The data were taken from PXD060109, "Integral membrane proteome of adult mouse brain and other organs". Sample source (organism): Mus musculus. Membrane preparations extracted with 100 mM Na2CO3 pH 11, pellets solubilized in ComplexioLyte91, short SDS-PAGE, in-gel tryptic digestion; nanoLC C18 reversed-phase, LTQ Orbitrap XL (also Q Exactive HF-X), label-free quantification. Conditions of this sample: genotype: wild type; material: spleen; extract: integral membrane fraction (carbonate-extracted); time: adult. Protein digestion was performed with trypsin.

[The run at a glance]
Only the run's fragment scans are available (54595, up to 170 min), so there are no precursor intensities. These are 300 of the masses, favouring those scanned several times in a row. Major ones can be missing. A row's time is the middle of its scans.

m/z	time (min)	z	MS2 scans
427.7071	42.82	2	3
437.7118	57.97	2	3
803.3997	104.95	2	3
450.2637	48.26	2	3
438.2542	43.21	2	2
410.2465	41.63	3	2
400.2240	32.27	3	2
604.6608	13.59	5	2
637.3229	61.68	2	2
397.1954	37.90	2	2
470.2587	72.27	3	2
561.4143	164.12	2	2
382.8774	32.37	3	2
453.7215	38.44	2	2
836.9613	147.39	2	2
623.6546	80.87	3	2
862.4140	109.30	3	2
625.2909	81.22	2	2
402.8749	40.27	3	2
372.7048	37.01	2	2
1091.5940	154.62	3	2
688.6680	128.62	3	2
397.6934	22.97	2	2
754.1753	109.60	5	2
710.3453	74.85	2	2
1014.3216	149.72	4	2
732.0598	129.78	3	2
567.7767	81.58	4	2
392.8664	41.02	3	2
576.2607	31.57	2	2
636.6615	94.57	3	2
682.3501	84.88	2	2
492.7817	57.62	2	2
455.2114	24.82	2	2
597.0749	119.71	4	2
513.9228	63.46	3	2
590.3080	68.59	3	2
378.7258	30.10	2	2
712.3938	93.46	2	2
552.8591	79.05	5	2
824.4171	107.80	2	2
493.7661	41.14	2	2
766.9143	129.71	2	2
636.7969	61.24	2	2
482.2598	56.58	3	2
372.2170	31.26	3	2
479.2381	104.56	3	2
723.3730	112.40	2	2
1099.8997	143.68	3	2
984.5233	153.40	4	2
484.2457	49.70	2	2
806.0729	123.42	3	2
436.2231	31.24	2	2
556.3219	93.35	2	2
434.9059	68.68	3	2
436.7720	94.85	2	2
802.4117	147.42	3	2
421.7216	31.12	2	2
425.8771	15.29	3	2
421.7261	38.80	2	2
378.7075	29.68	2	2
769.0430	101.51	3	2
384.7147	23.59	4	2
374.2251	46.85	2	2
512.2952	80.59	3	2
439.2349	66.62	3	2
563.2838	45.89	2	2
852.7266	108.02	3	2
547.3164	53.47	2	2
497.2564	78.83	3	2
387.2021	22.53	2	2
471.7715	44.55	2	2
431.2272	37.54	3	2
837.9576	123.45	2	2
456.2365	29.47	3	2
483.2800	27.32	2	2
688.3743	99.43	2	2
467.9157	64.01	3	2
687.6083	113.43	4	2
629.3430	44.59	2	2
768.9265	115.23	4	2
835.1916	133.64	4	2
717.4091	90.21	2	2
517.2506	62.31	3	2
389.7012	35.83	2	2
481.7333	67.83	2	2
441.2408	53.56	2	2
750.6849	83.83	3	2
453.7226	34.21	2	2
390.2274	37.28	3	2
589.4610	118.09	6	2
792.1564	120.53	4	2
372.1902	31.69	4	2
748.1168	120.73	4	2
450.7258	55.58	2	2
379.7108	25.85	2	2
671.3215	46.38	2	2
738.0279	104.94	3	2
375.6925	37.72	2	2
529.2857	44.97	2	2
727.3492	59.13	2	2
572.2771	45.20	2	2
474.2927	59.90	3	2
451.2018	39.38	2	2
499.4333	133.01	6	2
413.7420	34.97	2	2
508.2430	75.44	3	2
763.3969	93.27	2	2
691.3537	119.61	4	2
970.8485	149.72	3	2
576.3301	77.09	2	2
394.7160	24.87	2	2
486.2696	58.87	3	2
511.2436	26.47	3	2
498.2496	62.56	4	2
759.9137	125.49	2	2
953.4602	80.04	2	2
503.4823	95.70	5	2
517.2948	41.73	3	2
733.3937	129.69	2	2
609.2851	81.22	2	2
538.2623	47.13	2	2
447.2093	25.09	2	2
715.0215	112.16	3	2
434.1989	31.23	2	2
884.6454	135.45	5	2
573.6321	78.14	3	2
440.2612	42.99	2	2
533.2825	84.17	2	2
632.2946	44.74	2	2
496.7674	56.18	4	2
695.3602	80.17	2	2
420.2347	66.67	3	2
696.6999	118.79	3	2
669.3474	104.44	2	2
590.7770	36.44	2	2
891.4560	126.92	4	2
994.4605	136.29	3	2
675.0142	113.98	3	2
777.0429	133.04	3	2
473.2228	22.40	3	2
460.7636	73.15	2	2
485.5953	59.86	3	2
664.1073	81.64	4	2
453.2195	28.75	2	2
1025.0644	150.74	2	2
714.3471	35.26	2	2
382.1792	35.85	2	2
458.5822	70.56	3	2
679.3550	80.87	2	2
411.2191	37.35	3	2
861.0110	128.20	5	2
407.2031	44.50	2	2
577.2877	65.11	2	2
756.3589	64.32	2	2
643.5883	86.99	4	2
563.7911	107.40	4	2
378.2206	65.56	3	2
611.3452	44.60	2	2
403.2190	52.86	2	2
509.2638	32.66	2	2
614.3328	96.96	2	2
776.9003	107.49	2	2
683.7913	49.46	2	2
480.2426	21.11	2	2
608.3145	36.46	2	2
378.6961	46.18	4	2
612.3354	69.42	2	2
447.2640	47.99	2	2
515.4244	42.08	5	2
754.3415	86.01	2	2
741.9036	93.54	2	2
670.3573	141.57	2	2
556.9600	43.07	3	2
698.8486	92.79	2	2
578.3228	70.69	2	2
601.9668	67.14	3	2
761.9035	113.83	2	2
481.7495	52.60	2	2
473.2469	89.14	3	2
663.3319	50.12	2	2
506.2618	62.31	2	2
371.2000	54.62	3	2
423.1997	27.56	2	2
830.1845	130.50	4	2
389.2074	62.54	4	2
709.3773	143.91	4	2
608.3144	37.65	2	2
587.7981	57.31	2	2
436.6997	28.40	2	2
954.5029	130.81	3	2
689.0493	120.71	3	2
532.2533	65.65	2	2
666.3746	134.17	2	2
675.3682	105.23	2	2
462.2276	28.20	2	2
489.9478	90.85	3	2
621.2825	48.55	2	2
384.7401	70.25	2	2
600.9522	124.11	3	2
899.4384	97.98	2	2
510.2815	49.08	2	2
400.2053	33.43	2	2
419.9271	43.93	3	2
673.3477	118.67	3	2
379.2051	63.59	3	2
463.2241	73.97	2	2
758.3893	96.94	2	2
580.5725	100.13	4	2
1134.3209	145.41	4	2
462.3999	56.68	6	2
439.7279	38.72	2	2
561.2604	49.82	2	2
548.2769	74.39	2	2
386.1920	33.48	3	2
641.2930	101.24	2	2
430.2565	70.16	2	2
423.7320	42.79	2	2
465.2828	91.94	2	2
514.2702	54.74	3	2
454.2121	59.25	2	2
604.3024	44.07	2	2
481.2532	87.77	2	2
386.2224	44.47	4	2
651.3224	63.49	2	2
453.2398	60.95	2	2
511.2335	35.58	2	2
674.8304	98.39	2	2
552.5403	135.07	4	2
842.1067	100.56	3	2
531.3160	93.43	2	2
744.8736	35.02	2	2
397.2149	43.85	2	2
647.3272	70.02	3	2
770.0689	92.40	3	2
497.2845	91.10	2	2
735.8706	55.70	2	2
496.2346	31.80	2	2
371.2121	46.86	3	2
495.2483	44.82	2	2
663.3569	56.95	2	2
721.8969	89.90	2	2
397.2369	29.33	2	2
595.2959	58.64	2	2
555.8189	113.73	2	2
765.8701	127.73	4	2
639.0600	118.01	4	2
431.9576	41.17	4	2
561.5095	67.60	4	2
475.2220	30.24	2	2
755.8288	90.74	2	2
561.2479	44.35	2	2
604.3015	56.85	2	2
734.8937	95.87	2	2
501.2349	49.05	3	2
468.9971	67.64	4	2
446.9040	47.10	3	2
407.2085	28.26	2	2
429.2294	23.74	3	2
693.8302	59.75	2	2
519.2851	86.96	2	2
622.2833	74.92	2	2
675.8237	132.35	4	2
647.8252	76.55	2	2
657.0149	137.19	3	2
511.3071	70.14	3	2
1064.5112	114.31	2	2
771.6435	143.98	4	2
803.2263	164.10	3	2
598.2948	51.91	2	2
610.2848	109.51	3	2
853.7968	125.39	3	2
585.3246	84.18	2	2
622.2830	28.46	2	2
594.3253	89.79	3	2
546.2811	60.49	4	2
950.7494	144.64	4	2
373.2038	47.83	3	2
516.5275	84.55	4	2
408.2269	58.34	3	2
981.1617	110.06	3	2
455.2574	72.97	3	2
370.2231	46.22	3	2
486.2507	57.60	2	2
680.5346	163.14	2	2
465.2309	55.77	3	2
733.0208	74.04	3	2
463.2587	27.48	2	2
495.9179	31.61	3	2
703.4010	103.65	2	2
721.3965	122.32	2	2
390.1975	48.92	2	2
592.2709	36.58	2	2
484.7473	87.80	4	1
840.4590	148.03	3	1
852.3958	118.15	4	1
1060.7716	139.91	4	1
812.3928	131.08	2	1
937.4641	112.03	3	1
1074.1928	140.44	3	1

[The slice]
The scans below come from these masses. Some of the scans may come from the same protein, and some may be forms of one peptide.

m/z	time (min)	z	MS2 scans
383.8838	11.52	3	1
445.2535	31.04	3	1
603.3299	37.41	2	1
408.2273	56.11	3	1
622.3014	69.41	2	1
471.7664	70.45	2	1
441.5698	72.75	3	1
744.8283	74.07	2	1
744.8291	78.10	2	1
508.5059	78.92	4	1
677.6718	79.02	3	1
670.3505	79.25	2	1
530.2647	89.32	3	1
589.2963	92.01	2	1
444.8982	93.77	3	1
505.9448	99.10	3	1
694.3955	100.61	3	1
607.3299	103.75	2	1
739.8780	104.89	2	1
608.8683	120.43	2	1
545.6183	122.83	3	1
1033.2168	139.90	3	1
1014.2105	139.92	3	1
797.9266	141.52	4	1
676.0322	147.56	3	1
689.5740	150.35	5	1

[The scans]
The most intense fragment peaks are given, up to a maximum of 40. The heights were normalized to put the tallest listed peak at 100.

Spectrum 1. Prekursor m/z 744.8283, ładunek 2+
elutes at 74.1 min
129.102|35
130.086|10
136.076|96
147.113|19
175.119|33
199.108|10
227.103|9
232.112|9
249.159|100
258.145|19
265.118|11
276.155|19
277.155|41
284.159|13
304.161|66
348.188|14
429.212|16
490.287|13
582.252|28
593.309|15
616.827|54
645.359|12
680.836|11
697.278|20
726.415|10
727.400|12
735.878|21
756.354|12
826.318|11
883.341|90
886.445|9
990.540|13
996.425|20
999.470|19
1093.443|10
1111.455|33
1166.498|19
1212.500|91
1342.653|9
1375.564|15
Matches:
* IYTS[+27.9949]IGEDYDER | 90%
Source protein: Prohibitin 1 (Phb1, P67778)
Labelled peaks:
129.102|35 "unknown"
130.086|10 "unknown"
136.076|96 "imm(Y)"
147.113|19 "unknown"
175.119|33 "y1+"
199.108|10 "unknown"
227.103|9 "unknown"
232.112|9 "unknown"
249.159|100 "a2+"
258.145|19 "unknown"
265.118|11 "YT internal"
276.155|19 "unknown"
277.155|41 "b2+"
284.159|13 "unknown"
304.161|66 "y2+"
348.188|14 "unknown"
429.212|16 "unknown"
490.287|13 "unknown"
582.252|28 "y4+"
593.309|15 "unknown"
616.827|54 "unknown"
645.359|12 "unknown"
680.836|11 "unknown"
697.278|20 "y5+"
726.415|10 "unknown"
727.400|12 "unknown"
735.878|21 "unknown"
756.354|12 "unknown"
826.318|11 "y6+"
883.341|90 "y7+"
886.445|9 "unknown"
990.540|13 "unknown"
996.425|20 "y8+"
999.470|19 "unknown"
1093.443|10 "y9-H2O+"
1111.455|33 "y9+"
1166.498|19 "unknown"
1212.500|91 "y10+"
1342.653|9 "unknown"
1375.564|15 "y11+"

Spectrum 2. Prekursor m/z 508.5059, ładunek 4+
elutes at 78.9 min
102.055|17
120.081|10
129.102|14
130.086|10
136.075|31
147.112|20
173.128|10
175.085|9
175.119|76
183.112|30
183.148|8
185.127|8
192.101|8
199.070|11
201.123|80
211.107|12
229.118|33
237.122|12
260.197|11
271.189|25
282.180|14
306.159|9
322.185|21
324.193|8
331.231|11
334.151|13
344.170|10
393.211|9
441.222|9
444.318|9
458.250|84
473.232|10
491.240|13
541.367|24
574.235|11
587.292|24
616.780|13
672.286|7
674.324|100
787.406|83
Matches:
* YTC[+57.0215]YVHHEGLTEPLALK | 90%
Source protein: Histocompatibility 2, M region locus 3 (H2-M3, Q31093)
Labelled peaks:
102.055|17 "imm(E)"
120.081|10 "unknown"
129.102|14 "y1-H2O+"
130.086|10 "y1-NH3+"
136.075|31 "imm(Y)"
147.112|20 "y1+"
173.128|10 "unknown"
175.085|9 "unknown"
175.119|76 "unknown"
183.112|30 "unknown"
183.148|8 "unknown"
185.127|8 "unknown"
192.101|8 "unknown"
199.070|11 "unknown"
201.123|80 "unknown"
211.107|12 "unknown"
229.118|33 "unknown"
237.122|12 "a2+"
260.197|11 "y2+"
271.189|25 "y5++"
282.180|14 "unknown"
306.159|9 "unknown"
322.185|21 "unknown"
324.193|8 "unknown"
331.231|11 "y3+"
334.151|13 "unknown"
344.170|10 "unknown"
393.211|9 "unknown"
441.222|9 "unknown"
444.318|9 "y4+"
458.250|84 "unknown"
473.232|10 "unknown"
491.240|13 "unknown"
541.367|24 "y5+"
574.235|11 "b9++"
587.292|24 "unknown"
616.780|13 "unknown"
672.286|7 "b11-H2O++"
674.324|100 "unknown"
787.406|83 "unknown"
Another precursor seems to contribute: EVLSEPWR, charge 2, m/z 508.26; its peaks: 175.119 [y1+] | 229.118 [b2+] | 458.250 [y3+] | 587.292 [y4+] | 674.324 [y5+] | 787.406 [y6+]

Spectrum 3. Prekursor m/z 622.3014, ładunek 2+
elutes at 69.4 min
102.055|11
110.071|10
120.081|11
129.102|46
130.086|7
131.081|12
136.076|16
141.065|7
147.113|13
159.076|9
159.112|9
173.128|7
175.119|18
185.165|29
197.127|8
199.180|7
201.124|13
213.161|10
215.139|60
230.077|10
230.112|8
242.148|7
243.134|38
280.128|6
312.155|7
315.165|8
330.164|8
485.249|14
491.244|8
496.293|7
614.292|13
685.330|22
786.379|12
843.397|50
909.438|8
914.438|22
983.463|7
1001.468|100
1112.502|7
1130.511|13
Matches:
* LESAGTAEYFR | 99%
Source protein: Histocompatibility 2, M region locus 3 (H2-M3, Q31093)
Labelled peaks:
102.055|11 "imm(E)"
110.071|10 "unknown"
120.081|11 "imm(F)"
129.102|46 "unknown"
130.086|7 "unknown"
131.081|12 "SA-CO internal"
136.076|16 "imm(Y)"
141.065|7 "SA-H2O internal"
147.113|13 "unknown"
159.076|9 "SA internal"
159.112|9 "unknown"
173.128|7 "unknown"
175.119|18 "y1+"
185.165|29 "unknown"
197.127|8 "unknown"
199.180|7 "unknown"
201.124|13 "unknown"
213.161|10 "unknown"
215.139|60 "a2+"
230.077|10 "unknown"
230.112|8 "AGT internal"
242.148|7 "unknown"
243.134|38 "b2+"
280.128|6 "unknown"
312.155|7 "b3-H2O+"
315.165|8 "unknown"
330.164|8 "b3+"
485.249|14 "y3+"
491.244|8 "unknown"
496.293|7 "unknown"
614.292|13 "y4+"
685.330|22 "y5+"
786.379|12 "y6+"
843.397|50 "y7+"
909.438|8 "unknown"
914.438|22 "y8+"
983.463|7 "y9-H2O+"
1001.468|100 "y9+"
1112.502|7 "y10-H2O+"
1130.511|13 "y10+"

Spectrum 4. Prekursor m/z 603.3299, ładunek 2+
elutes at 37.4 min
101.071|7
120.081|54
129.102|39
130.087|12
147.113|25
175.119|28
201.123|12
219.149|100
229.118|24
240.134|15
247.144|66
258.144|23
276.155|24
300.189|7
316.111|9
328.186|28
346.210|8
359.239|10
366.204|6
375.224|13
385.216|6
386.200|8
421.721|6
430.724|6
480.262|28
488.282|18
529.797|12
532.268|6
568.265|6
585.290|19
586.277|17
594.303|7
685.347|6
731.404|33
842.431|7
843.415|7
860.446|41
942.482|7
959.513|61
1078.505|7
Matches:
* FVVEKAEQQK | 99%
Source protein: Prohibitin 1 (Phb1, P67778)
Labelled peaks:
101.071|7 "imm(Q)"
120.081|54 "imm(F)"
129.102|39 "y1-H2O+"
130.087|12 "y1-NH3+"
147.113|25 "y1+"
175.119|28 "unknown"
201.123|12 "VE-CO internal"
219.149|100 "a2+"
229.118|24 "VE internal"
240.134|15 "unknown"
247.144|66 "b2+"
258.144|23 "y2-NH3+"
276.155|24 "unknown"
300.189|7 "unknown"
316.111|9 "unknown"
328.186|28 "VVE internal"
346.210|8 "b3+"
359.239|10 "unknown"
366.204|6 "y6++"
375.224|13 "unknown"
385.216|6 "y3-H2O+"
386.200|8 "y3-NH3+"
421.721|6 "y7-H2O++"
430.724|6 "y7++"
480.262|28 "y8++"
488.282|18 "unknown"
529.797|12 "y9++"
532.268|6 "y4+"
568.265|6 "unknown"
585.290|19 "y5-H2O+"
586.277|17 "y5-NH3+"
594.303|7 "unknown"
685.347|6 "unknown"
731.404|33 "y6+"
842.431|7 "y7-H2O+"
843.415|7 "y7-NH3+"
860.446|41 "y7+"
942.482|7 "y8-NH3+"
959.513|61 "y8+"
1078.505|7 "unknown"

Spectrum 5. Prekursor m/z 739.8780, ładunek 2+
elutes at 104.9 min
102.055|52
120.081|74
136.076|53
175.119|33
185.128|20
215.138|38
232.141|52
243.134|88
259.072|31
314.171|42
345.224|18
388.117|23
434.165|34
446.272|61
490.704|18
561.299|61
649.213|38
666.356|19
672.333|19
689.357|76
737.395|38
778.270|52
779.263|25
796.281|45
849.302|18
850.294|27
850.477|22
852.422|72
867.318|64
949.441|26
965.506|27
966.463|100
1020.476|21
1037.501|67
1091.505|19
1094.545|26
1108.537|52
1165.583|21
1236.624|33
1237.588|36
Matches:
* LEAAEDIAYQLSR | 99%
Source protein: Prohibitin 1 (Phb1, P67778)
Labelled peaks:
102.055|52 "imm(E)"
120.081|74 "unknown"
136.076|53 "imm(Y)"
175.119|33 "y1+"
185.128|20 "unknown"
215.138|38 "a2+"
232.141|52 "unknown"
243.134|88 "b2+"
259.072|31 "unknown"
314.171|42 "b3+"
345.224|18 "unknown"
388.117|23 "unknown"
434.165|34 "unknown"
446.272|61 "unknown"
490.704|18 "unknown"
561.299|61 "unknown"
649.213|38 "unknown"
666.356|19 "y5+"
672.333|19 "unknown"
689.357|76 "unknown"
737.395|38 "y6+"
778.270|52 "unknown"
779.263|25 "unknown"
796.281|45 "unknown"
849.302|18 "unknown"
850.294|27 "unknown"
850.477|22 "y7+"
852.422|72 "unknown"
867.318|64 "unknown"
949.441|26 "unknown"
965.506|27 "y8+"
966.463|100 "unknown"
1020.476|21 "unknown"
1037.501|67 "unknown"
1091.505|19 "unknown"
1094.545|26 "y9+"
1108.537|52 "unknown"
1165.583|21 "y10+"
1236.624|33 "y11+"
1237.588|36 "unknown"

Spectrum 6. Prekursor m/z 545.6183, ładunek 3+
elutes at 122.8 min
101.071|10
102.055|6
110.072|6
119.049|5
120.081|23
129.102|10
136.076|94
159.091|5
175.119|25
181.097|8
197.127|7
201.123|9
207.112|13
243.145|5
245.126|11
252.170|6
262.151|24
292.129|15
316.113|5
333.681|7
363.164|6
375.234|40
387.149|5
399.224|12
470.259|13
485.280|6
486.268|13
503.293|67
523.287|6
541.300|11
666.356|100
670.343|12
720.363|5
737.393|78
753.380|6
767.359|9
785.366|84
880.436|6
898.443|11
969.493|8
Compared with scan 5, this peptide measures about 156.09 Da heavier. Shared peaks include scan 5's y1+, y5+ and y6+. Moved by the same mass: that scan's b2+ to 399.224 (b3+ here), b3+ to 470.259 (b4+ here).
Matches:
* [+27.9949]-KLEAAEDIAYQLSR | 80%
* none of these | 20%
Source protein: Prohibitin 1 (Phb1, P67778), if the peptide is right
Labelled peaks:
101.071|10 "imm(Q)"
102.055|6 "imm(E)"
110.072|6 "unknown"
119.049|5 "unknown"
120.081|23 "unknown"
129.102|10 "a1+"
136.076|94 "imm(Y)"
159.091|5 "unknown"
175.119|25 "y1+"
181.097|8 "unknown"
197.127|7 "unknown"
201.123|9 "LS internal"
207.112|13 "unknown"
243.145|5 "y4-H2O++"
245.126|11 "y2-NH3+"
252.170|6 "b2-H2O+"
262.151|24 "y2+"
292.129|15 "YQ internal"
316.113|5 "AED internal"
333.681|7 "y5++"
363.164|6 "AYQ internal"
375.234|40 "y3+"
387.149|5 "AAED internal"
399.224|12 "b3+"
470.259|13 "b4+"
485.280|6 "y4-H2O+"
486.268|13 "y4-NH3+"
503.293|67 "y4+"
523.287|6 "b5-H2O+"
541.300|11 "b5+"
666.356|100 "y5+"
670.343|12 "b6+"
720.363|5 "y6-NH3+"
737.393|78 "y6+"
753.380|6 "unknown"
767.359|9 "b7-H2O+"
785.366|84 "b7+"
880.436|6 "b8-H2O+"
898.443|11 "b8+"
969.493|8 "b9+"

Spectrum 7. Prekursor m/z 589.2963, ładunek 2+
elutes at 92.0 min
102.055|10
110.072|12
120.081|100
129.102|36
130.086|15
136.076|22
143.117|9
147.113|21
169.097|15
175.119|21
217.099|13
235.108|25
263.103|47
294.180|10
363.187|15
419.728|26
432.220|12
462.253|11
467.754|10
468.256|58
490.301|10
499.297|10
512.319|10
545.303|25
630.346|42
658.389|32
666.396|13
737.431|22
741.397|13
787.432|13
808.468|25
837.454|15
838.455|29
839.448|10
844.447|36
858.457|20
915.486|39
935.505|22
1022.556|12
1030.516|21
Matches:
* FDAGELIT[+27.9949]QR | 85%
* none of these | 15%
Source protein: Prohibitin 1 (Phb1, P67778)
Labelled peaks:
102.055|10 "imm(E)"
110.072|12 "unknown"
120.081|100 "imm(F)"
129.102|36 "unknown"
130.086|15 "unknown"
136.076|22 "unknown"
143.117|9 "unknown"
147.113|21 "unknown"
169.097|15 "unknown"
175.119|21 "y1+"
217.099|13 "unknown"
235.108|25 "a2+"
263.103|47 "b2+"
294.180|10 "unknown"
363.187|15 "unknown"
419.728|26 "unknown"
432.220|12 "y3+"
462.253|11 "unknown"
467.754|10 "unknown"
468.256|58 "unknown"
490.301|10 "unknown"
499.297|10 "unknown"
512.319|10 "unknown"
545.303|25 "y4+"
630.346|42 "unknown"
658.389|32 "y5+"
666.396|13 "unknown"
737.431|22 "unknown"
741.397|13 "unknown"
787.432|13 "y6+"
808.468|25 "unknown"
837.454|15 "unknown"
838.455|29 "unknown"
839.448|10 "unknown"
844.447|36 "y7+"
858.457|20 "unknown"
915.486|39 "y8+"
935.505|22 "unknown"
1022.556|12 "unknown"
1030.516|21 "y9+"

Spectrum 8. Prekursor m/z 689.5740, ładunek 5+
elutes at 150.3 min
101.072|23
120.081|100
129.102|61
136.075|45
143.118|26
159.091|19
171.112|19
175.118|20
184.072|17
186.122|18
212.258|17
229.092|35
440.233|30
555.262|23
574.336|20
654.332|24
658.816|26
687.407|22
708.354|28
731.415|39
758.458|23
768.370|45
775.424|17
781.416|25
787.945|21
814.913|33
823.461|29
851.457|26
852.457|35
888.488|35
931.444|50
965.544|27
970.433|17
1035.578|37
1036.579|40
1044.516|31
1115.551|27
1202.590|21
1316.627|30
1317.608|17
Matches:
* [+42.0106]-AAKVFESIGKFGLALAVAGGVVNSALYNVDAGHR | 99%
Source protein: Prohibitin 1 (Phb1, P67778)
Labelled peaks:
101.072|23 "unknown"
120.081|100 "imm(F)"
129.102|61 "unknown"
136.075|45 "imm(Y)"
143.118|26 "IG-CO internal"
159.091|19 "unknown"
171.112|19 "IG internal"
175.118|20 "y1+"
184.072|17 "unknown"
186.122|18 "GK internal"
212.258|17 "unknown"
229.092|35 "unknown"
440.233|30 "y4+"
555.262|23 "y5+"
574.336|20 "unknown"
654.332|24 "y6+"
658.816|26 "y12++"
687.407|22 "unknown"
708.354|28 "y13++"
731.415|39 "b14++"
758.458|23 "unknown"
768.370|45 "y7+"
775.424|17 "unknown"
781.416|25 "unknown"
787.945|21 "b15++"
814.913|33 "y16++"
823.461|29 "b16++"
851.457|26 "unknown"
852.457|35 "unknown"
888.488|35 "b8+"
931.444|50 "y8+"
965.544|27 "b20++"
970.433|17 "unknown"
1035.578|37 "unknown"
1036.579|40 "unknown"
1044.516|31 "y9+"
1115.551|27 "y10+"
1202.590|21 "y11+"
1316.627|30 "y12+"
1317.608|17 "unknown"

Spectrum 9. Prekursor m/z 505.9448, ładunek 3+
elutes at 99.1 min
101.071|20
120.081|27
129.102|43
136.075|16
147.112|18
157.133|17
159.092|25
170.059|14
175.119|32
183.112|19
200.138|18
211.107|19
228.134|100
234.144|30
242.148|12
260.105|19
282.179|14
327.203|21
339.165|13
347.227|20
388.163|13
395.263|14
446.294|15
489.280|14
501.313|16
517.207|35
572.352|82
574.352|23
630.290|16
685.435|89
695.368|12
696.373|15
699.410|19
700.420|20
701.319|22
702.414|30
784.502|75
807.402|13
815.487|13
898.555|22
Matches:
* MQQEIALQQVLSK | 99%
Source protein: Mitochondrial calcium uniporter regulator 1 (Mcur1, Q9CXD6)
Labelled peaks:
101.071|20 "imm(Q)"
120.081|27 "unknown"
129.102|43 "y1-H2O+"
136.075|16 "unknown"
147.112|18 "y1+"
157.133|17 "unknown"
159.092|25 "unknown"
170.059|14 "unknown"
175.119|32 "unknown"
183.112|19 "unknown"
200.138|18 "unknown"
211.107|19 "unknown"
228.134|100 "unknown"
234.144|30 "y2+"
242.148|12 "unknown"
260.105|19 "b2+"
282.179|14 "unknown"
327.203|21 "unknown"
339.165|13 "unknown"
347.227|20 "y3+"
388.163|13 "b3+"
395.263|14 "unknown"
446.294|15 "y4+"
489.280|14 "unknown"
501.313|16 "unknown"
517.207|35 "b4+"
572.352|82 "unknown"
574.352|23 "y5+"
630.290|16 "b5+"
685.435|89 "unknown"
695.368|12 "unknown"
696.373|15 "unknown"
699.410|19 "unknown"
700.420|20 "unknown"
701.319|22 "b6+"
702.414|30 "y6+"
784.502|75 "unknown"
807.402|13 "unknown"
815.487|13 "y7+"
898.555|22 "unknown"
Another precursor seems to contribute: LNVLANVIR, charge 2, m/z 506.32; its peaks: 175.119 [y1+] | 228.134 [b2+] | 327.203 [b3+] | 501.313 [y4+] | 572.352 [y5+] | 685.435 [y6+] | 784.502 [y7+]

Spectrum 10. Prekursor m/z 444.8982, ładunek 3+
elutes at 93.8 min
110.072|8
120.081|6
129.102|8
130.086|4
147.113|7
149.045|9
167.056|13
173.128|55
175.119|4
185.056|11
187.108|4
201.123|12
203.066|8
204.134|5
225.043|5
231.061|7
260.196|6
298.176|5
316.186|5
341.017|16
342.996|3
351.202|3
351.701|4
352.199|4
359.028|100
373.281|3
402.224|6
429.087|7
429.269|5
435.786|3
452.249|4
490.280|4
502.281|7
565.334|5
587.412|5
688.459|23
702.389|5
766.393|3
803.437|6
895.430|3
Matches:
* DDVSLTHLTFGK | 99%
Source protein: Prohibitin 1 (Phb1, P67778)
Labelled peaks:
110.072|8 "imm(H)"
120.081|6 "imm(F)"
129.102|8 "y1-H2O+"
130.086|4 "y1-NH3+"
147.113|7 "y1+"
149.045|9 "unknown"
167.056|13 "unknown"
173.128|55 "unknown"
175.119|4 "unknown"
185.056|11 "unknown"
187.108|4 "y2-NH3+"
201.123|12 "unknown"
203.066|8 "a2+"
204.134|5 "y2+"
225.043|5 "unknown"
231.061|7 "b2+"
260.196|6 "unknown"
298.176|5 "unknown"
316.186|5 "unknown"
341.017|16 "unknown"
342.996|3 "unknown"
351.202|3 "y3+"
351.701|4 "y6++"
352.199|4 "LTH internal"
359.028|100 "unknown"
373.281|3 "unknown"
402.224|6 "y7++"
429.087|7 "unknown"
429.269|5 "unknown"
435.786|3 "unknown"
452.249|4 "y4+"
490.280|4 "unknown"
502.281|7 "y9++"
565.334|5 "y5+"
587.412|5 "unknown"
688.459|23 "unknown"
702.389|5 "y6+"
766.393|3 "unknown"
803.437|6 "y7+"
895.430|3 "unknown"

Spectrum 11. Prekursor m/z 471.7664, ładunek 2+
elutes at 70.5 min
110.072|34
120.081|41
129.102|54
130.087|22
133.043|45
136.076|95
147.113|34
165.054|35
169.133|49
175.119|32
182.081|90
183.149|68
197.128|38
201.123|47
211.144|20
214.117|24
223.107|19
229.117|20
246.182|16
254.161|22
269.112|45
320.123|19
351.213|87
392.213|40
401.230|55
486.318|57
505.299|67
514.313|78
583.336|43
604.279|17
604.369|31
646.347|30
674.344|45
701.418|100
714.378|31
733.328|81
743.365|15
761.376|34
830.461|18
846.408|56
Matches:
* [+27.9949]-NVPVITGSK | 85%
* none of these | 15%
Source protein: Prohibitin 1 (Phb1, P67778)
Labelled peaks:
110.072|34 "unknown"
120.081|41 "unknown"
129.102|54 "y1-H2O+"
130.087|22 "y1-NH3+"
133.043|45 "unknown"
136.076|95 "unknown"
147.113|34 "y1+"
165.054|35 "unknown"
169.133|49 "unknown"
175.119|32 "unknown"
182.081|90 "unknown"
183.149|68 "unknown"
197.128|38 "unknown"
201.123|47 "unknown"
211.144|20 "unknown"
214.117|24 "a2+"
223.107|19 "unknown"
229.117|20 "unknown"
246.182|16 "unknown"
254.161|22 "unknown"
269.112|45 "unknown"
320.123|19 "unknown"
351.213|87 "y7++"
392.213|40 "y4+"
401.230|55 "unknown"
486.318|57 "unknown"
505.299|67 "y5+"
514.313|78 "unknown"
583.336|43 "unknown"
604.279|17 "unknown"
604.369|31 "y6+"
646.347|30 "unknown"
674.344|45 "unknown"
701.418|100 "y7+"
714.378|31 "unknown"
733.328|81 "unknown"
743.365|15 "unknown"
761.376|34 "unknown"
830.461|18 "unknown"
846.408|56 "unknown"

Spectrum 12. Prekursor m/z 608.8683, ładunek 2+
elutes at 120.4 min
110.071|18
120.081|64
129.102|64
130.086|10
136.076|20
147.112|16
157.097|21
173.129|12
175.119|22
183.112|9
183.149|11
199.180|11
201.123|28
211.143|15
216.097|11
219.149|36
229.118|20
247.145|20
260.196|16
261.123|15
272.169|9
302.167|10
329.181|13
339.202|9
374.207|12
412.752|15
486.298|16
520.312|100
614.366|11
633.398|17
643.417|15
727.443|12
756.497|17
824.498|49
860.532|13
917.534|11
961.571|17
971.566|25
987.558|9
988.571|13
Matches:
* GVVTNLIPYLK | 99%
Source protein: ATP-binding cassette subfamily G member 4 (Abcg4, Q91WA9)
Labelled peaks:
110.071|18 "unknown"
120.081|64 "unknown"
129.102|64 "a2+"
130.086|10 "y1-NH3+"
136.076|20 "imm(Y)"
147.112|16 "y1+"
157.097|21 "b2+"
173.129|12 "unknown"
175.119|22 "unknown"
183.112|9 "unknown"
183.149|11 "unknown"
199.180|11 "unknown"
201.123|28 "unknown"
211.143|15 "unknown"
216.097|11 "unknown"
219.149|36 "unknown"
229.118|20 "unknown"
247.145|20 "unknown"
260.196|16 "y2+"
261.123|15 "unknown"
272.169|9 "unknown"
302.167|10 "unknown"
329.181|13 "TNL internal"
339.202|9 "b4-H2O+"
374.207|12 "IPY internal"
412.752|15 "unknown"
486.298|16 "unknown"
520.312|100 "y4+"
614.366|11 "unknown"
633.398|17 "y5+"
643.417|15 "unknown"
727.443|12 "unknown"
756.497|17 "unknown"
824.498|49 "unknown"
860.532|13 "unknown"
917.534|11 "unknown"
961.571|17 "y8+"
971.566|25 "unknown"
987.558|9 "unknown"
988.571|13 "unknown"
Another precursor seems to contribute: FVFPLQTIPR, charge 2, m/z 609.36; its peaks: 175.119 [y1+] | 247.145 [b2+] | 272.169 [y2+] | 614.366 [y5+] | 727.443 [y6+] | 824.498 [y7+] | 971.566 [y8+]

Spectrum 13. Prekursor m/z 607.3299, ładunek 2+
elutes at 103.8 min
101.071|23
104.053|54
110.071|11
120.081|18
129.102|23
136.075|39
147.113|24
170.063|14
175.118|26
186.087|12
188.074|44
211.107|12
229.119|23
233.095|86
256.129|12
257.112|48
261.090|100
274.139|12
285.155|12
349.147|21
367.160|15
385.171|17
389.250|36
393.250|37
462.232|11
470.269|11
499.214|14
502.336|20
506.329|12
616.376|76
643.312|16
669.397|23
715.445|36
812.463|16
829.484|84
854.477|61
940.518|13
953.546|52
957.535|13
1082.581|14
Matches:
* [+27.9949]-DLQNVNITLR | 85%
* none of these | 15%
Source protein: Prohibitin 1 (Phb1, P67778)
Labelled peaks:
101.071|23 "imm(Q)"
104.053|54 "unknown"
110.071|11 "unknown"
120.081|18 "unknown"
129.102|23 "unknown"
136.075|39 "unknown"
147.113|24 "unknown"
170.063|14 "unknown"
175.118|26 "y1+"
186.087|12 "unknown"
188.074|44 "unknown"
211.107|12 "unknown"
229.119|23 "a2+"
233.095|86 "unknown"
256.129|12 "unknown"
257.112|48 "b2+"
261.090|100 "unknown"
274.139|12 "unknown"
285.155|12 "unknown"
349.147|21 "unknown"
367.160|15 "b3-H2O+"
385.171|17 "b3+"
389.250|36 "y3+"
393.250|37 "unknown"
462.232|11 "unknown"
470.269|11 "y8-H2O++"
499.214|14 "b4+"
502.336|20 "y4+"
506.329|12 "unknown"
616.376|76 "y5+"
643.312|16 "unknown"
669.397|23 "unknown"
715.445|36 "y6+"
812.463|16 "y7-NH3+"
829.484|84 "y7+"
854.477|61 "unknown"
940.518|13 "y8-NH3+"
953.546|52 "unknown"
957.535|13 "unknown"
1082.581|14 "unknown"

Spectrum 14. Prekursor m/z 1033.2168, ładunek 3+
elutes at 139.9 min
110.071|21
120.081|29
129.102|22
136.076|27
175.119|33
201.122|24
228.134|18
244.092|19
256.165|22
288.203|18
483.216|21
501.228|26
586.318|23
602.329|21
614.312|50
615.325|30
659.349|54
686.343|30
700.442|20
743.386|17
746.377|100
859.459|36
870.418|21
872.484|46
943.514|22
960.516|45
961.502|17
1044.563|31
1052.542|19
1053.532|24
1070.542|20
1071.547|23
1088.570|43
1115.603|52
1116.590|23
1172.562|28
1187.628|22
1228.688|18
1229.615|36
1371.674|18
Matches:
* AAIISAEGDSK[+57.0215]AAELIANSLATAGDGLIELR | 25%
* AAIISAEGDSKAAE[+57.0215]LIANSLATAGDGLIELR | 5%
* AAIISAE[+57.0215]GDSKAAELIANSLATAGDGLIELR | 5%
* none of these | 65%
Positional isomers that this scan does not fully resolve.
Source protein: Prohibitin 1 (Phb1, P67778), if the peptide is right
Labelled peaks, assuming the first:
110.071|21 "unknown"
120.081|29 "unknown"
129.102|22 "unknown"
136.076|27 "unknown"
175.119|33 "y1+"
201.122|24 "unknown"
228.134|18 "unknown"
244.092|19 "AGD internal"
256.165|22 "b3+"
288.203|18 "y2+"
483.216|21 "unknown"
501.228|26 "unknown"
586.318|23 "unknown"
602.329|21 "unknown"
614.312|50 "unknown"
615.325|30 "unknown"
659.349|54 "unknown"
686.343|30 "b14++"
700.442|20 "unknown"
743.386|17 "unknown"
746.377|100 "unknown"
859.459|36 "unknown"
870.418|21 "unknown"
872.484|46 "y8+"
943.514|22 "y9+"
960.516|45 "unknown"
961.502|17 "unknown"
1044.563|31 "y10+"
1052.542|19 "unknown"
1053.532|24 "unknown"
1070.542|20 "unknown"
1071.547|23 "unknown"
1088.570|43 "unknown"
1115.603|52 "y11+"
1116.590|23 "unknown"
1172.562|28 "unknown"
1187.628|22 "unknown"
1228.688|18 "y12+"
1229.615|36 "unknown"
1371.674|18 "b14+"

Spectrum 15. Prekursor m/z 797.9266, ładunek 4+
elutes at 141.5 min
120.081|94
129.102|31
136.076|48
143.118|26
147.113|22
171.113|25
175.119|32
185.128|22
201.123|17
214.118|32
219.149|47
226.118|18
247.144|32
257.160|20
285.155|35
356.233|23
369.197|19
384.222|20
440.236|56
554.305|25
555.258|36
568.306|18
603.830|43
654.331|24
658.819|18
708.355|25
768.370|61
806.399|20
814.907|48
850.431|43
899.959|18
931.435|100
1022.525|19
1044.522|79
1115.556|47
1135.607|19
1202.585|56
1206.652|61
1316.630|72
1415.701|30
Compared with scan 8, this peptide measures about 255.16 Da lighter. The peaks in common include scan 8's y8+, y9+, y10+, y11+, y12+, y12++, y13++ and y16++. Shifted by that mass, divided by the ion's charge: that scan's b14++ to 603.830 (b11++ here).
Matches:
* VFESIGK[+57.0215]FGLALAVAGGVVNSALYNVDAGHR | 55%
* VFE[+57.0215]SIGKFGLALAVAGGVVNSALYNVDAGHR | 10%
* none of these | 35%
Positional isomers that this scan does not fully resolve.
Source protein: Prohibitin 1 (Phb1, P67778), if the peptide is right
Labelled peaks, assuming the first:
120.081|94 "imm(F)"
129.102|31 "unknown"
136.076|48 "imm(Y)"
143.118|26 "IG-CO internal"
147.113|22 "unknown"
171.113|25 "IG internal"
175.119|32 "y1+"
185.128|22 "LA internal"
201.123|17 "SI internal"
214.118|32 "VN internal"
219.149|47 "a2+"
226.118|18 "unknown"
247.144|32 "b2+"
257.160|20 "unknown"
285.155|35 "VAGG internal"
356.233|23 "unknown"
369.197|19 "y3+"
384.222|20 "unknown"
440.236|56 "y4+"
554.305|25 "unknown"
555.258|36 "y5+"
568.306|18 "b10++"
603.830|43 "b11++"
654.331|24 "y6+"
658.819|18 "y12++"
708.355|25 "y13++"
768.370|61 "y7+"
806.399|20 "y16-NH3++"
814.907|48 "y16++"
850.431|43 "y17++"
899.959|18 "y18++"
931.435|100 "y8+"
1022.525|19 "b9+"
1044.522|79 "y9+"
1115.556|47 "y10+"
1135.607|19 "b10+"
1202.585|56 "y11+"
1206.652|61 "b11+"
1316.630|72 "y12+"
1415.701|30 "y13+"

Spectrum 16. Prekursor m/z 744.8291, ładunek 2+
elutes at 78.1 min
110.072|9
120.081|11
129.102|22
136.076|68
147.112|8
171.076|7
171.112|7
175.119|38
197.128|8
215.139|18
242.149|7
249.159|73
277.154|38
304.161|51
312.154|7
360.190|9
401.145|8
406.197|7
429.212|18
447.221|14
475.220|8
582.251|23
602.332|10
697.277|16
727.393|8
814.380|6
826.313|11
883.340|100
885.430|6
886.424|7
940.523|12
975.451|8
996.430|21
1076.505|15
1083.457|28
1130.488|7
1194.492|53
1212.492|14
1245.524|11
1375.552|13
The same precursor as scan 1, but 4 min later. A modification may sit on another residue here, which would move the fragments between the two sites. Shared peaks include that scan's y2+, y4+, y5+, y6+, y7+, y8+, y10+ and y11+.
Matches:
* IYT[+27.9949]SIGEDYDER | 90%
Source protein: Prohibitin 1 (Phb1, P67778)
Labelled peaks:
110.072|9 "unknown"
120.081|11 "unknown"
129.102|22 "unknown"
136.076|68 "imm(Y)"
147.112|8 "unknown"
171.076|7 "unknown"
171.112|7 "IG internal"
175.119|38 "y1+"
197.128|8 "unknown"
215.139|18 "unknown"
242.149|7 "unknown"
249.159|73 "a2+"
277.154|38 "b2+"
304.161|51 "y2+"
312.154|7 "unknown"
360.190|9 "unknown"
401.145|8 "unknown"
406.197|7 "b3+"
429.212|18 "unknown"
447.221|14 "unknown"
475.220|8 "b4-H2O+"
582.251|23 "y4+"
602.332|10 "unknown"
697.277|16 "y5+"
727.393|8 "unknown"
814.380|6 "unknown"
826.313|11 "y6+"
883.340|100 "y7+"
885.430|6 "unknown"
886.424|7 "unknown"
940.523|12 "unknown"
975.451|8 "unknown"
996.430|21 "y8+"
1076.505|15 "unknown"
1083.457|28 "y9+"
1130.488|7 "unknown"
1194.492|53 "y10-H2O+"
1212.492|14 "y10+"
1245.524|11 "unknown"
1375.552|13 "y11+"

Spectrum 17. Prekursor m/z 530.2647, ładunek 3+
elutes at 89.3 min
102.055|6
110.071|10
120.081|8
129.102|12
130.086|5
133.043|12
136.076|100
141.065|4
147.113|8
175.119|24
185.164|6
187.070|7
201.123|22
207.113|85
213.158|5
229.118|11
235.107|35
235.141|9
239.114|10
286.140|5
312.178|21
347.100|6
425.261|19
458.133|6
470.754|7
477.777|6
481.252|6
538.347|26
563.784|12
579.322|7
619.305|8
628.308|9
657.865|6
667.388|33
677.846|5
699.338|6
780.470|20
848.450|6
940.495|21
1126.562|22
Matches:
* AYVEGEC[+57.0215]LELLHR | 99%
Source protein: Histocompatibility 2, M region locus 3 (H2-M3, Q31093)
Labelled peaks:
102.055|6 "imm(E)"
110.071|10 "imm(H)"
120.081|8 "unknown"
129.102|12 "unknown"
130.086|5 "unknown"
133.043|12 "imm(C(cam))"
136.076|100 "imm(Y)"
141.065|4 "unknown"
147.113|8 "unknown"
175.119|24 "y1+"
185.164|6 "unknown"
187.070|7 "EG internal"
201.123|22 "VE-CO internal"
207.113|85 "a2+"
213.158|5 "unknown"
229.118|11 "VE internal"
235.107|35 "b2+"
235.141|9 "unknown"
239.114|10 "unknown"
286.140|5 "VEG internal"
312.178|21 "y2+"
347.100|6 "GEC[+57.0215] internal"
425.261|19 "y3+"
458.133|6 "unknown"
470.754|7 "y7++"
477.777|6 "unknown"
481.252|6 "unknown"
538.347|26 "y4+"
563.784|12 "y9++"
579.322|7 "unknown"
619.305|8 "y10-H2O++"
628.308|9 "y10++"
657.865|6 "unknown"
667.388|33 "y5+"
677.846|5 "y11++"
699.338|6 "unknown"
780.470|20 "y6+"
848.450|6 "unknown"
940.495|21 "y7+"
1126.562|22 "y9+"

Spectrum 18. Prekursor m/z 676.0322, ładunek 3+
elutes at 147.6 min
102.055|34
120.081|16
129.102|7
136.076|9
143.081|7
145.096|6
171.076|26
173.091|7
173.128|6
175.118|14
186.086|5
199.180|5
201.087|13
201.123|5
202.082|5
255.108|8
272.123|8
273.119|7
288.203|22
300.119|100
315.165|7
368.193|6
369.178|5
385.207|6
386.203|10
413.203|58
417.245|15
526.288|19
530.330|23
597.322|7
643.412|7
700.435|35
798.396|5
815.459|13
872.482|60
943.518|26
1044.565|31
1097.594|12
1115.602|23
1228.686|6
Matches:
* [+27.9949]-AAELIANSLATAGDGLIELR | 90%
Source protein: Prohibitin 1 (Phb1, P67778)
Labelled peaks:
102.055|34 "imm(E)"
120.081|16 "unknown"
129.102|7 "unknown"
136.076|9 "unknown"
143.081|7 "a2+"
145.096|6 "AT-CO internal"
171.076|26 "b2+"
173.091|7 "AT internal"
173.128|6 "SL-CO internal"
175.118|14 "y1+"
186.086|5 "AN internal"
199.180|5 "unknown"
201.087|13 "AE internal"
201.123|5 "SL internal"
202.082|5 "NS internal"
255.108|8 "ANS-H2O internal"
272.123|8 "a3+"
273.119|7 "ANS internal"
288.203|22 "y2+"
300.119|100 "b3+"
315.165|7 "NSL internal"
368.193|6 "unknown"
369.178|5 "unknown"
385.207|6 "a4+"
386.203|10 "IANS internal"
413.203|58 "b4+"
417.245|15 "y3+"
526.288|19 "b5+"
530.330|23 "y4+"
597.322|7 "b6+"
643.412|7 "y5+"
700.435|35 "y6+"
798.396|5 "b8+"
815.459|13 "y7+"
872.482|60 "y8+"
943.518|26 "y9+"
1044.565|31 "y10+"
1097.594|12 "y11-H2O+"
1115.602|23 "y11+"
1228.686|6 "y12+"

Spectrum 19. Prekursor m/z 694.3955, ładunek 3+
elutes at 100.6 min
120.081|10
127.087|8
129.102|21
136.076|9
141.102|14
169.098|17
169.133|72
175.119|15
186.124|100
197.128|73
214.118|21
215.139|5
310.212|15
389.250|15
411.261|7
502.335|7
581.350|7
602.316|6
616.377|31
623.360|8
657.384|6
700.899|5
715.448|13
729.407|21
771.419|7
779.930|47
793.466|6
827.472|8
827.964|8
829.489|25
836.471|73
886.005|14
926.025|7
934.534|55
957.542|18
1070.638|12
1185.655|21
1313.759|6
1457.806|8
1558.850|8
Relative to scan 13, this peptide measures about 867.52 Da heavier. Shared peaks include that scan's y1+, y3+, y4+, y5+, y6+ and y7+.
Matches:
* NVPVITGSKDLQNVNITLR | 99%
Source protein: Prohibitin 1 (Phb1, P67778)
Labelled peaks:
120.081|10 "unknown"
127.087|8 "unknown"
129.102|21 "unknown"
136.076|9 "unknown"
141.102|14 "unknown"
169.098|17 "unknown"
169.133|72 "VP-CO internal"
175.119|15 "y1+"
186.124|100 "a2+"
197.128|73 "VP internal"
214.118|21 "b2+"
215.139|5 "IT internal"
310.212|15 "PVI internal"
389.250|15 "y3+"
411.261|7 "PVIT internal"
502.335|7 "y4+"
581.350|7 "unknown"
602.316|6 "unknown"
616.377|31 "y5+"
623.360|8 "y17+++"
657.384|6 "y11++"
700.899|5 "y12++"
715.448|13 "y6+"
729.407|21 "y13++"
771.419|7 "y14-NH3++"
779.930|47 "y14++"
793.466|6 "unknown"
827.472|8 "y15-H2O++"
827.964|8 "y15-NH3++"
829.489|25 "y7+"
836.471|73 "y15++"
886.005|14 "y16++"
926.025|7 "y17-NH3++"
934.534|55 "y17++"
957.542|18 "y8+"
1070.638|12 "y9+"
1185.655|21 "y10+"
1313.759|6 "y11+"
1457.806|8 "y13+"
1558.850|8 "y14+"

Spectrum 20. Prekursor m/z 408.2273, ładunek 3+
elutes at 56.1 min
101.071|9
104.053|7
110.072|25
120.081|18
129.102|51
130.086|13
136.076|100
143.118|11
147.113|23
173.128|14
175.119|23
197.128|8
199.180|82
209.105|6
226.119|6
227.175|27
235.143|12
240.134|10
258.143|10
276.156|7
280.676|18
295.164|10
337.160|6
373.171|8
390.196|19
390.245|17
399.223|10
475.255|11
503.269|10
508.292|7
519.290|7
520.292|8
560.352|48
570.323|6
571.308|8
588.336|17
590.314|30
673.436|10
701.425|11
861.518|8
Matches:
* VKELYSLNEK | 90%
Source protein: Mitochondrial calcium uniporter regulator 1 (Mcur1, Q9CXD6)
Labelled peaks:
101.071|9 "unknown"
104.053|7 "unknown"
110.072|25 "unknown"
120.081|18 "unknown"
129.102|51 "y1-H2O+"
130.086|13 "y1-NH3+"
136.076|100 "imm(Y)"
143.118|11 "unknown"
147.113|23 "y1+"
173.128|14 "unknown"
175.119|23 "unknown"
197.128|8 "unknown"
199.180|82 "unknown"
209.105|6 "unknown"
226.119|6 "unknown"
227.175|27 "unknown"
235.143|12 "unknown"
240.134|10 "unknown"
258.143|10 "y2-H2O+"
276.156|7 "y2+"
280.676|18 "unknown"
295.164|10 "unknown"
337.160|6 "unknown"
373.171|8 "y3-NH3+"
390.196|19 "y3+"
390.245|17 "unknown"
399.223|10 "unknown"
475.255|11 "unknown"
503.269|10 "unknown"
508.292|7 "unknown"
519.290|7 "unknown"
520.292|8 "unknown"
560.352|48 "unknown"
570.323|6 "unknown"
571.308|8 "unknown"
588.336|17 "unknown"
590.314|30 "y5+"
673.436|10 "unknown"
701.425|11 "unknown"
861.518|8 "unknown"

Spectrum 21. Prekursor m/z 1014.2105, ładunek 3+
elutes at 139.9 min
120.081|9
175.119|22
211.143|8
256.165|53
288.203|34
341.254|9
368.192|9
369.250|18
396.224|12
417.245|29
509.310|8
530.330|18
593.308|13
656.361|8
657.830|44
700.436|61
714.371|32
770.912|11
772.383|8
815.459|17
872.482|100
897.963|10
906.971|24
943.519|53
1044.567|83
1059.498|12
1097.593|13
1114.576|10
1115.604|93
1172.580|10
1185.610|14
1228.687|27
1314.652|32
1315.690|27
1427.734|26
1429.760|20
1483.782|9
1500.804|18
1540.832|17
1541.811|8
Relative to scan 18, the neutral mass is about 1014.53 Da heavier. The peaks in common include scan 18's y4+, y6+, y7+, y8+, y9+, y10+, y11+ and y12+. Shifted by that mass: that scan's b2+ to 1185.610 (b13+ here), b3+ to 1314.652 (b14+ here), b4+ to 1427.734 (b15+ here), b5+ to 1540.832 (b16+ here).
Matches:
* AAIISAEGDSKAAELIANSLATAGDGLIELR | 99%
Source protein: Prohibitin 1 (Phb1, P67778)
Labelled peaks:
120.081|9 "unknown"
175.119|22 "y1+"
211.143|8 "unknown"
256.165|53 "b3+"
288.203|34 "y2+"
341.254|9 "a4+"
368.192|9 "unknown"
369.250|18 "b4+"
396.224|12 "unknown"
417.245|29 "y3+"
509.310|8 "b6-H2O+"
530.330|18 "y4+"
593.308|13 "b13++"
656.361|8 "b7+"
657.830|44 "b14++"
700.436|61 "y6+"
714.371|32 "b15++"
770.912|11 "b16++"
772.383|8 "unknown"
815.459|17 "y7+"
872.482|100 "y8+"
897.963|10 "b19-H2O++"
906.971|24 "b19++"
943.519|53 "y9+"
1044.567|83 "y10+"
1059.498|12 "unknown"
1097.593|13 "y11-H2O+"
1114.576|10 "b12+"
1115.604|93 "y11+"
1172.580|10 "unknown"
1185.610|14 "b13+"
1228.687|27 "y12+"
1314.652|32 "b14+"
1315.690|27 "unknown"
1427.734|26 "b15+"
1429.760|20 "y14+"
1483.782|9 "y15-NH3+"
1500.804|18 "y15+"
1540.832|17 "b16+"
1541.811|8 "unknown"

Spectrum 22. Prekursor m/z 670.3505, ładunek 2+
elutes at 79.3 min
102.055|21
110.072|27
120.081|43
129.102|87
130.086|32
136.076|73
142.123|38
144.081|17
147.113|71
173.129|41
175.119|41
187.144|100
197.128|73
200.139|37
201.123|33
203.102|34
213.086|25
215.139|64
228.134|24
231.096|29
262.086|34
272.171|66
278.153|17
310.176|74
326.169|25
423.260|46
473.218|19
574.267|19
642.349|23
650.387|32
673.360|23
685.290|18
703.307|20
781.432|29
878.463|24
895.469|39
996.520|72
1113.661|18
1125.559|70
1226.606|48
Matches:
* ITETNMNIIYK | 99%
Source protein: Mitochondrial calcium uniporter regulator 1 (Mcur1, Q9CXD6)
Labelled peaks:
102.055|21 "imm(E)"
110.072|27 "unknown"
120.081|43 "unknown"
129.102|87 "y1-H2O+"
130.086|32 "y1-NH3+"
136.076|73 "imm(Y)"
142.123|38 "unknown"
144.081|17 "unknown"
147.113|71 "y1+"
173.129|41 "unknown"
175.119|41 "unknown"
187.144|100 "a2+"
197.128|73 "b2-H2O+"
200.139|37 "NI-CO internal"
201.123|33 "unknown"
203.102|34 "TE-CO internal"
213.086|25 "TE-H2O internal"
215.139|64 "b2+"
228.134|24 "NI internal"
231.096|29 "TE internal"
262.086|34 "unknown"
272.171|66 "unknown"
278.153|17 "unknown"
310.176|74 "y2+"
326.169|25 "b3-H2O+"
423.260|46 "y3+"
473.218|19 "NMNI internal"
574.267|19 "unknown"
642.349|23 "unknown"
650.387|32 "y5+"
673.360|23 "unknown"
685.290|18 "unknown"
703.307|20 "unknown"
781.432|29 "y6+"
878.463|24 "unknown"
895.469|39 "y7+"
996.520|72 "y8+"
1113.661|18 "unknown"
1125.559|70 "y9+"
1226.606|48 "y10+"

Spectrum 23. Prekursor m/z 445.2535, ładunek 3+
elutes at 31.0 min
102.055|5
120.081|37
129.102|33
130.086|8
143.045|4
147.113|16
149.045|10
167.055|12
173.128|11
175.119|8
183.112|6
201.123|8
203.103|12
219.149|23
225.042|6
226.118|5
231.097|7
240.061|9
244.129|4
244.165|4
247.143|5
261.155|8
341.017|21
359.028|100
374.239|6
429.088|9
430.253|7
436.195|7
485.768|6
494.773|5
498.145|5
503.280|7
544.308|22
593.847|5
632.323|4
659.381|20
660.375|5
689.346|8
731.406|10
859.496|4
Against scan 4, this peptide measures about 128.09 Da heavier. The peaks in common include scan 4's b2+ and y1+. Shifted by that mass, divided by the ion's charge: scan 4's y4+ to 660.375 (y5+ here), y6+ to 859.496 (y7+ here), y6++ to 430.253 (y7++ here), y7++ to 494.773 (y8++ here), y8++ to 544.308 (y9++ here).
Matches:
* FVVEKAEQQKK | 99%
Source protein: Prohibitin 1 (Phb1, P67778)
Labelled peaks:
102.055|5 "imm(E)"
120.081|37 "imm(F)"
129.102|33 "y1-H2O+"
130.086|8 "y1-NH3+"
143.045|4 "unknown"
147.113|16 "y1+"
149.045|10 "unknown"
167.055|12 "unknown"
173.128|11 "unknown"
175.119|8 "unknown"
183.112|6 "unknown"
201.123|8 "unknown"
203.103|12 "unknown"
219.149|23 "a2+"
225.042|6 "unknown"
226.118|5 "unknown"
231.097|7 "unknown"
240.061|9 "unknown"
244.129|4 "unknown"
244.165|4 "unknown"
247.143|5 "b2+"
261.155|8 "unknown"
341.017|21 "unknown"
359.028|100 "unknown"
374.239|6 "unknown"
429.088|9 "unknown"
430.253|7 "y7++"
436.195|7 "unknown"
485.768|6 "y8-H2O++"
494.773|5 "y8++"
498.145|5 "unknown"
503.280|7 "unknown"
544.308|22 "y9++"
593.847|5 "y10++"
632.323|4 "unknown"
659.381|20 "unknown"
660.375|5 "y5+"
689.346|8 "unknown"
731.406|10 "y6+"
859.496|4 "y7+"

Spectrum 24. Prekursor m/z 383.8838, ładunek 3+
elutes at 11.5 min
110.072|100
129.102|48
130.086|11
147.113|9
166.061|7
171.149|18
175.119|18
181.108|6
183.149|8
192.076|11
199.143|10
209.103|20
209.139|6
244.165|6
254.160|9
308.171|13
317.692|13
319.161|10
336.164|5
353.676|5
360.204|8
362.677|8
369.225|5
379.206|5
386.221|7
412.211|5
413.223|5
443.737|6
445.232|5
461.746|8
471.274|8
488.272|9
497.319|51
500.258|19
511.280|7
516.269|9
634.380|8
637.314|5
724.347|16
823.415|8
Matches:
* AHVAHHPRPK | 99%
Source protein: Histocompatibility 2, M region locus 3 (H2-M3, Q31093)
Labelled peaks:
110.072|100 "imm(H)"
129.102|48 "y1-H2O+"
130.086|11 "y1-NH3+"
147.113|9 "y1+"
166.061|7 "unknown"
171.149|18 "unknown"
175.119|18 "unknown"
181.108|6 "a2+"
183.149|8 "unknown"
192.076|11 "unknown"
199.143|10 "unknown"
209.103|20 "b2+"
209.139|6 "unknown"
244.165|6 "y2+"
254.160|9 "PR internal"
308.171|13 "b3+"
317.692|13 "y5++"
319.161|10 "unknown"
336.164|5 "unknown"
353.676|5 "unknown"
360.204|8 "y9+++"
362.677|8 "unknown"
369.225|5 "unknown"
379.206|5 "b4+"
386.221|7 "y6++"
412.211|5 "unknown"
413.223|5 "y7-NH3++"
443.737|6 "unknown"
445.232|5 "b8-NH3++"
461.746|8 "unknown"
471.274|8 "y8++"
488.272|9 "a5+"
497.319|51 "y4+"
500.258|19 "unknown"
511.280|7 "unknown"
516.269|9 "b5+"
634.380|8 "y5+"
637.314|5 "unknown"
724.347|16 "unknown"
823.415|8 "unknown"

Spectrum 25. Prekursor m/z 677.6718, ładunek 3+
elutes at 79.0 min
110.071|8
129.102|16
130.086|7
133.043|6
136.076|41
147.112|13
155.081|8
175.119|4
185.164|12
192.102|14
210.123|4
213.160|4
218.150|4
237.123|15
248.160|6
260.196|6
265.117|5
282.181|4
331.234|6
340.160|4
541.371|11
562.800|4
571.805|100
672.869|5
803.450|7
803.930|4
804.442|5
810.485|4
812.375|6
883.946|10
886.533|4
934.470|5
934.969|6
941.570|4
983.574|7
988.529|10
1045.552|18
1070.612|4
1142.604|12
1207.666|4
The same neutral mass as scan 2, at another charge and at about the same time. The peaks in common include scan 2's y1+, y2+, y3+ and y5+.
Matches:
* YTC[+57.0215]YVHHEGLTEPLALK | 99%
Source protein: Histocompatibility 2, M region locus 3 (H2-M3, Q31093)
Labelled peaks:
110.071|8 "imm(H)"
129.102|16 "y1-H2O+"
130.086|7 "y1-NH3+"
133.043|6 "imm(C(cam))"
136.076|41 "imm(Y)"
147.112|13 "y1+"
155.081|8 "unknown"
175.119|4 "unknown"
185.164|12 "unknown"
192.102|14 "unknown"
210.123|4 "unknown"
213.160|4 "unknown"
218.150|4 "unknown"
237.123|15 "a2+"
248.160|6 "unknown"
260.196|6 "y2+"
265.117|5 "b2+"
282.181|4 "PLA internal"
331.234|6 "y3+"
340.160|4 "unknown"
541.371|11 "y5+"
562.800|4 "unknown"
571.805|100 "unknown"
672.869|5 "y12++"
803.450|7 "unknown"
803.930|4 "y14++"
804.442|5 "unknown"
810.485|4 "unknown"
812.375|6 "unknown"
883.946|10 "y15++"
886.533|4 "unknown"
934.470|5 "y16++"
934.969|6 "y16++ M+1"
941.570|4 "y9+"
983.574|7 "unknown"
988.529|10 "unknown"
1045.552|18 "unknown"
1070.612|4 "y10+"
1142.604|12 "unknown"
1207.666|4 "y11+"

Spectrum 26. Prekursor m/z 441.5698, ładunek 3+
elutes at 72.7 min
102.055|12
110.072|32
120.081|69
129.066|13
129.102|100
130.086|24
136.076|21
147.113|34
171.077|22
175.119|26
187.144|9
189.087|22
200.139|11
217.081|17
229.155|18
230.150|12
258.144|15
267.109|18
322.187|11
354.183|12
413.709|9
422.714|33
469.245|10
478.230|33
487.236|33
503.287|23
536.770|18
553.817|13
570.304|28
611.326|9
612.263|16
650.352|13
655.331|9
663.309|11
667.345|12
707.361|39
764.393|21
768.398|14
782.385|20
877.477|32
Matches:
* TDTKLNFNLEK | 99%
Source protein: Mitochondrial calcium uniporter regulator 1 (Mcur1, Q9CXD6)
Labelled peaks:
102.055|12 "imm(E)"
110.072|32 "unknown"
120.081|69 "imm(F)"
129.066|13 "unknown"
129.102|100 "y1-H2O+"
130.086|24 "y1-NH3+"
136.076|21 "unknown"
147.113|34 "y1+"
171.077|22 "unknown"
175.119|26 "unknown"
187.144|9 "unknown"
189.087|22 "a2+"
200.139|11 "unknown"
217.081|17 "b2+"
229.155|18 "unknown"
230.150|12 "unknown"
258.144|15 "y2-H2O+"
267.109|18 "unknown"
322.187|11 "unknown"
354.183|12 "unknown"
413.709|9 "unknown"
422.714|33 "unknown"
469.245|10 "unknown"
478.230|33 "unknown"
487.236|33 "unknown"
503.287|23 "y4+"
536.770|18 "unknown"
553.817|13 "y9++"
570.304|28 "unknown"
611.326|9 "y10++"
612.263|16 "unknown"
650.352|13 "y5+"
655.331|9 "b6-H2O+"
663.309|11 "unknown"
667.345|12 "unknown"
707.361|39 "unknown"
764.393|21 "y6+"
768.398|14 "unknown"
782.385|20 "unknown"
877.477|32 "y7+"

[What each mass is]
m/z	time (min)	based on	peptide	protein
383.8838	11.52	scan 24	AHVAHHPRPK	H2-M3
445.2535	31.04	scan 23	FVVEKAEQQKK	Phb1
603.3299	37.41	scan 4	FVVEKAEQQK	Phb1
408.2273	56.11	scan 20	VKELYSLNEK	Mcur1
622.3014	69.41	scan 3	LESAGTAEYFR	H2-M3
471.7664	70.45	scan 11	[+27.9949]-NVPVITGSK	Phb1
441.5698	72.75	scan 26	TDTKLNFNLEK	Mcur1
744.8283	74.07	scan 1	IYTS[+27.9949]IGEDYDER	Phb1
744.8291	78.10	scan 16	IYT[+27.9949]SIGEDYDER	Phb1
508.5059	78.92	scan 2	YTC[+57.0215]YVHHEGLTEPLALK	H2-M3
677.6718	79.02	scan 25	YTC[+57.0215]YVHHEGLTEPLALK	H2-M3
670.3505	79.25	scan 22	ITETNMNIIYK	Mcur1
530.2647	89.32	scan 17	AYVEGEC[+57.0215]LELLHR	H2-M3
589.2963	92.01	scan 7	FDAGELIT[+27.9949]QR	Phb1
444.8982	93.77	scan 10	DDVSLTHLTFGK	Phb1
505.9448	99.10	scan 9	MQQEIALQQVLSK	Mcur1
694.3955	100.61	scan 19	NVPVITGSKDLQNVNITLR	Phb1
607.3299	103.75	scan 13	[+27.9949]-DLQNVNITLR	Phb1
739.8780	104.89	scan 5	LEAAEDIAYQLSR	Phb1
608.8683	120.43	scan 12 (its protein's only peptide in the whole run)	GVVTNLIPYLK	Abcg4 (rests on one peptide)
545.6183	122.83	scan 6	[+27.9949]-KLEAAEDIAYQLSR (uncertain)	Phb1, if the peptide is right
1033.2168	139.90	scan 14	AAIISAEGDSK[+57.0215]AAELIANSLATAGDGLIELR (only a guess)	Phb1, if the peptide is right
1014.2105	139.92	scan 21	AAIISAEGDSKAAELIANSLATAGDGLIELR	Phb1
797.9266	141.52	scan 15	VFESIGK[+57.0215]FGLALAVAGGVVNSALYNVDAGHR (uncertain)	Phb1, if the peptide is right
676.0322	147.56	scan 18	[+27.9949]-AAELIANSLATAGDGLIELR	Phb1
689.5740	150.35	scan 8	[+42.0106]-AAKVFESIGKFGLALAVAGGVVNSALYNVDAGHR	Phb1

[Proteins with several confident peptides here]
- Scans 1, 4, 5, 7, 8, 10, 11, 13, 16, 18, 19, 21 and 23: 12 peptides of Prohibitin 1 (Phb1, P67778). These scans cover residues 2-35, 75-93, 106-117, 134-143, 166-177, 198-239 and 241-253 of its 272 residues. Scans 6, 14 and 15 may belong here too.
- Scans 2, 3, 17, 24 and 25: 4 peptides of Histocompatibility 2, M region locus 3 (H2-M3, Q31093). These scans cover residues 171-194, 211-220 and 281-297 of its 336 residues.
- Scans 9, 20, 22 and 26: 4 peptides of Mitochondrial calcium uniporter regulator 1 (Mcur1, Q9CXD6). These scans cover residues 176-186, 192-204, 250-260 and 263-272 of its 340 residues.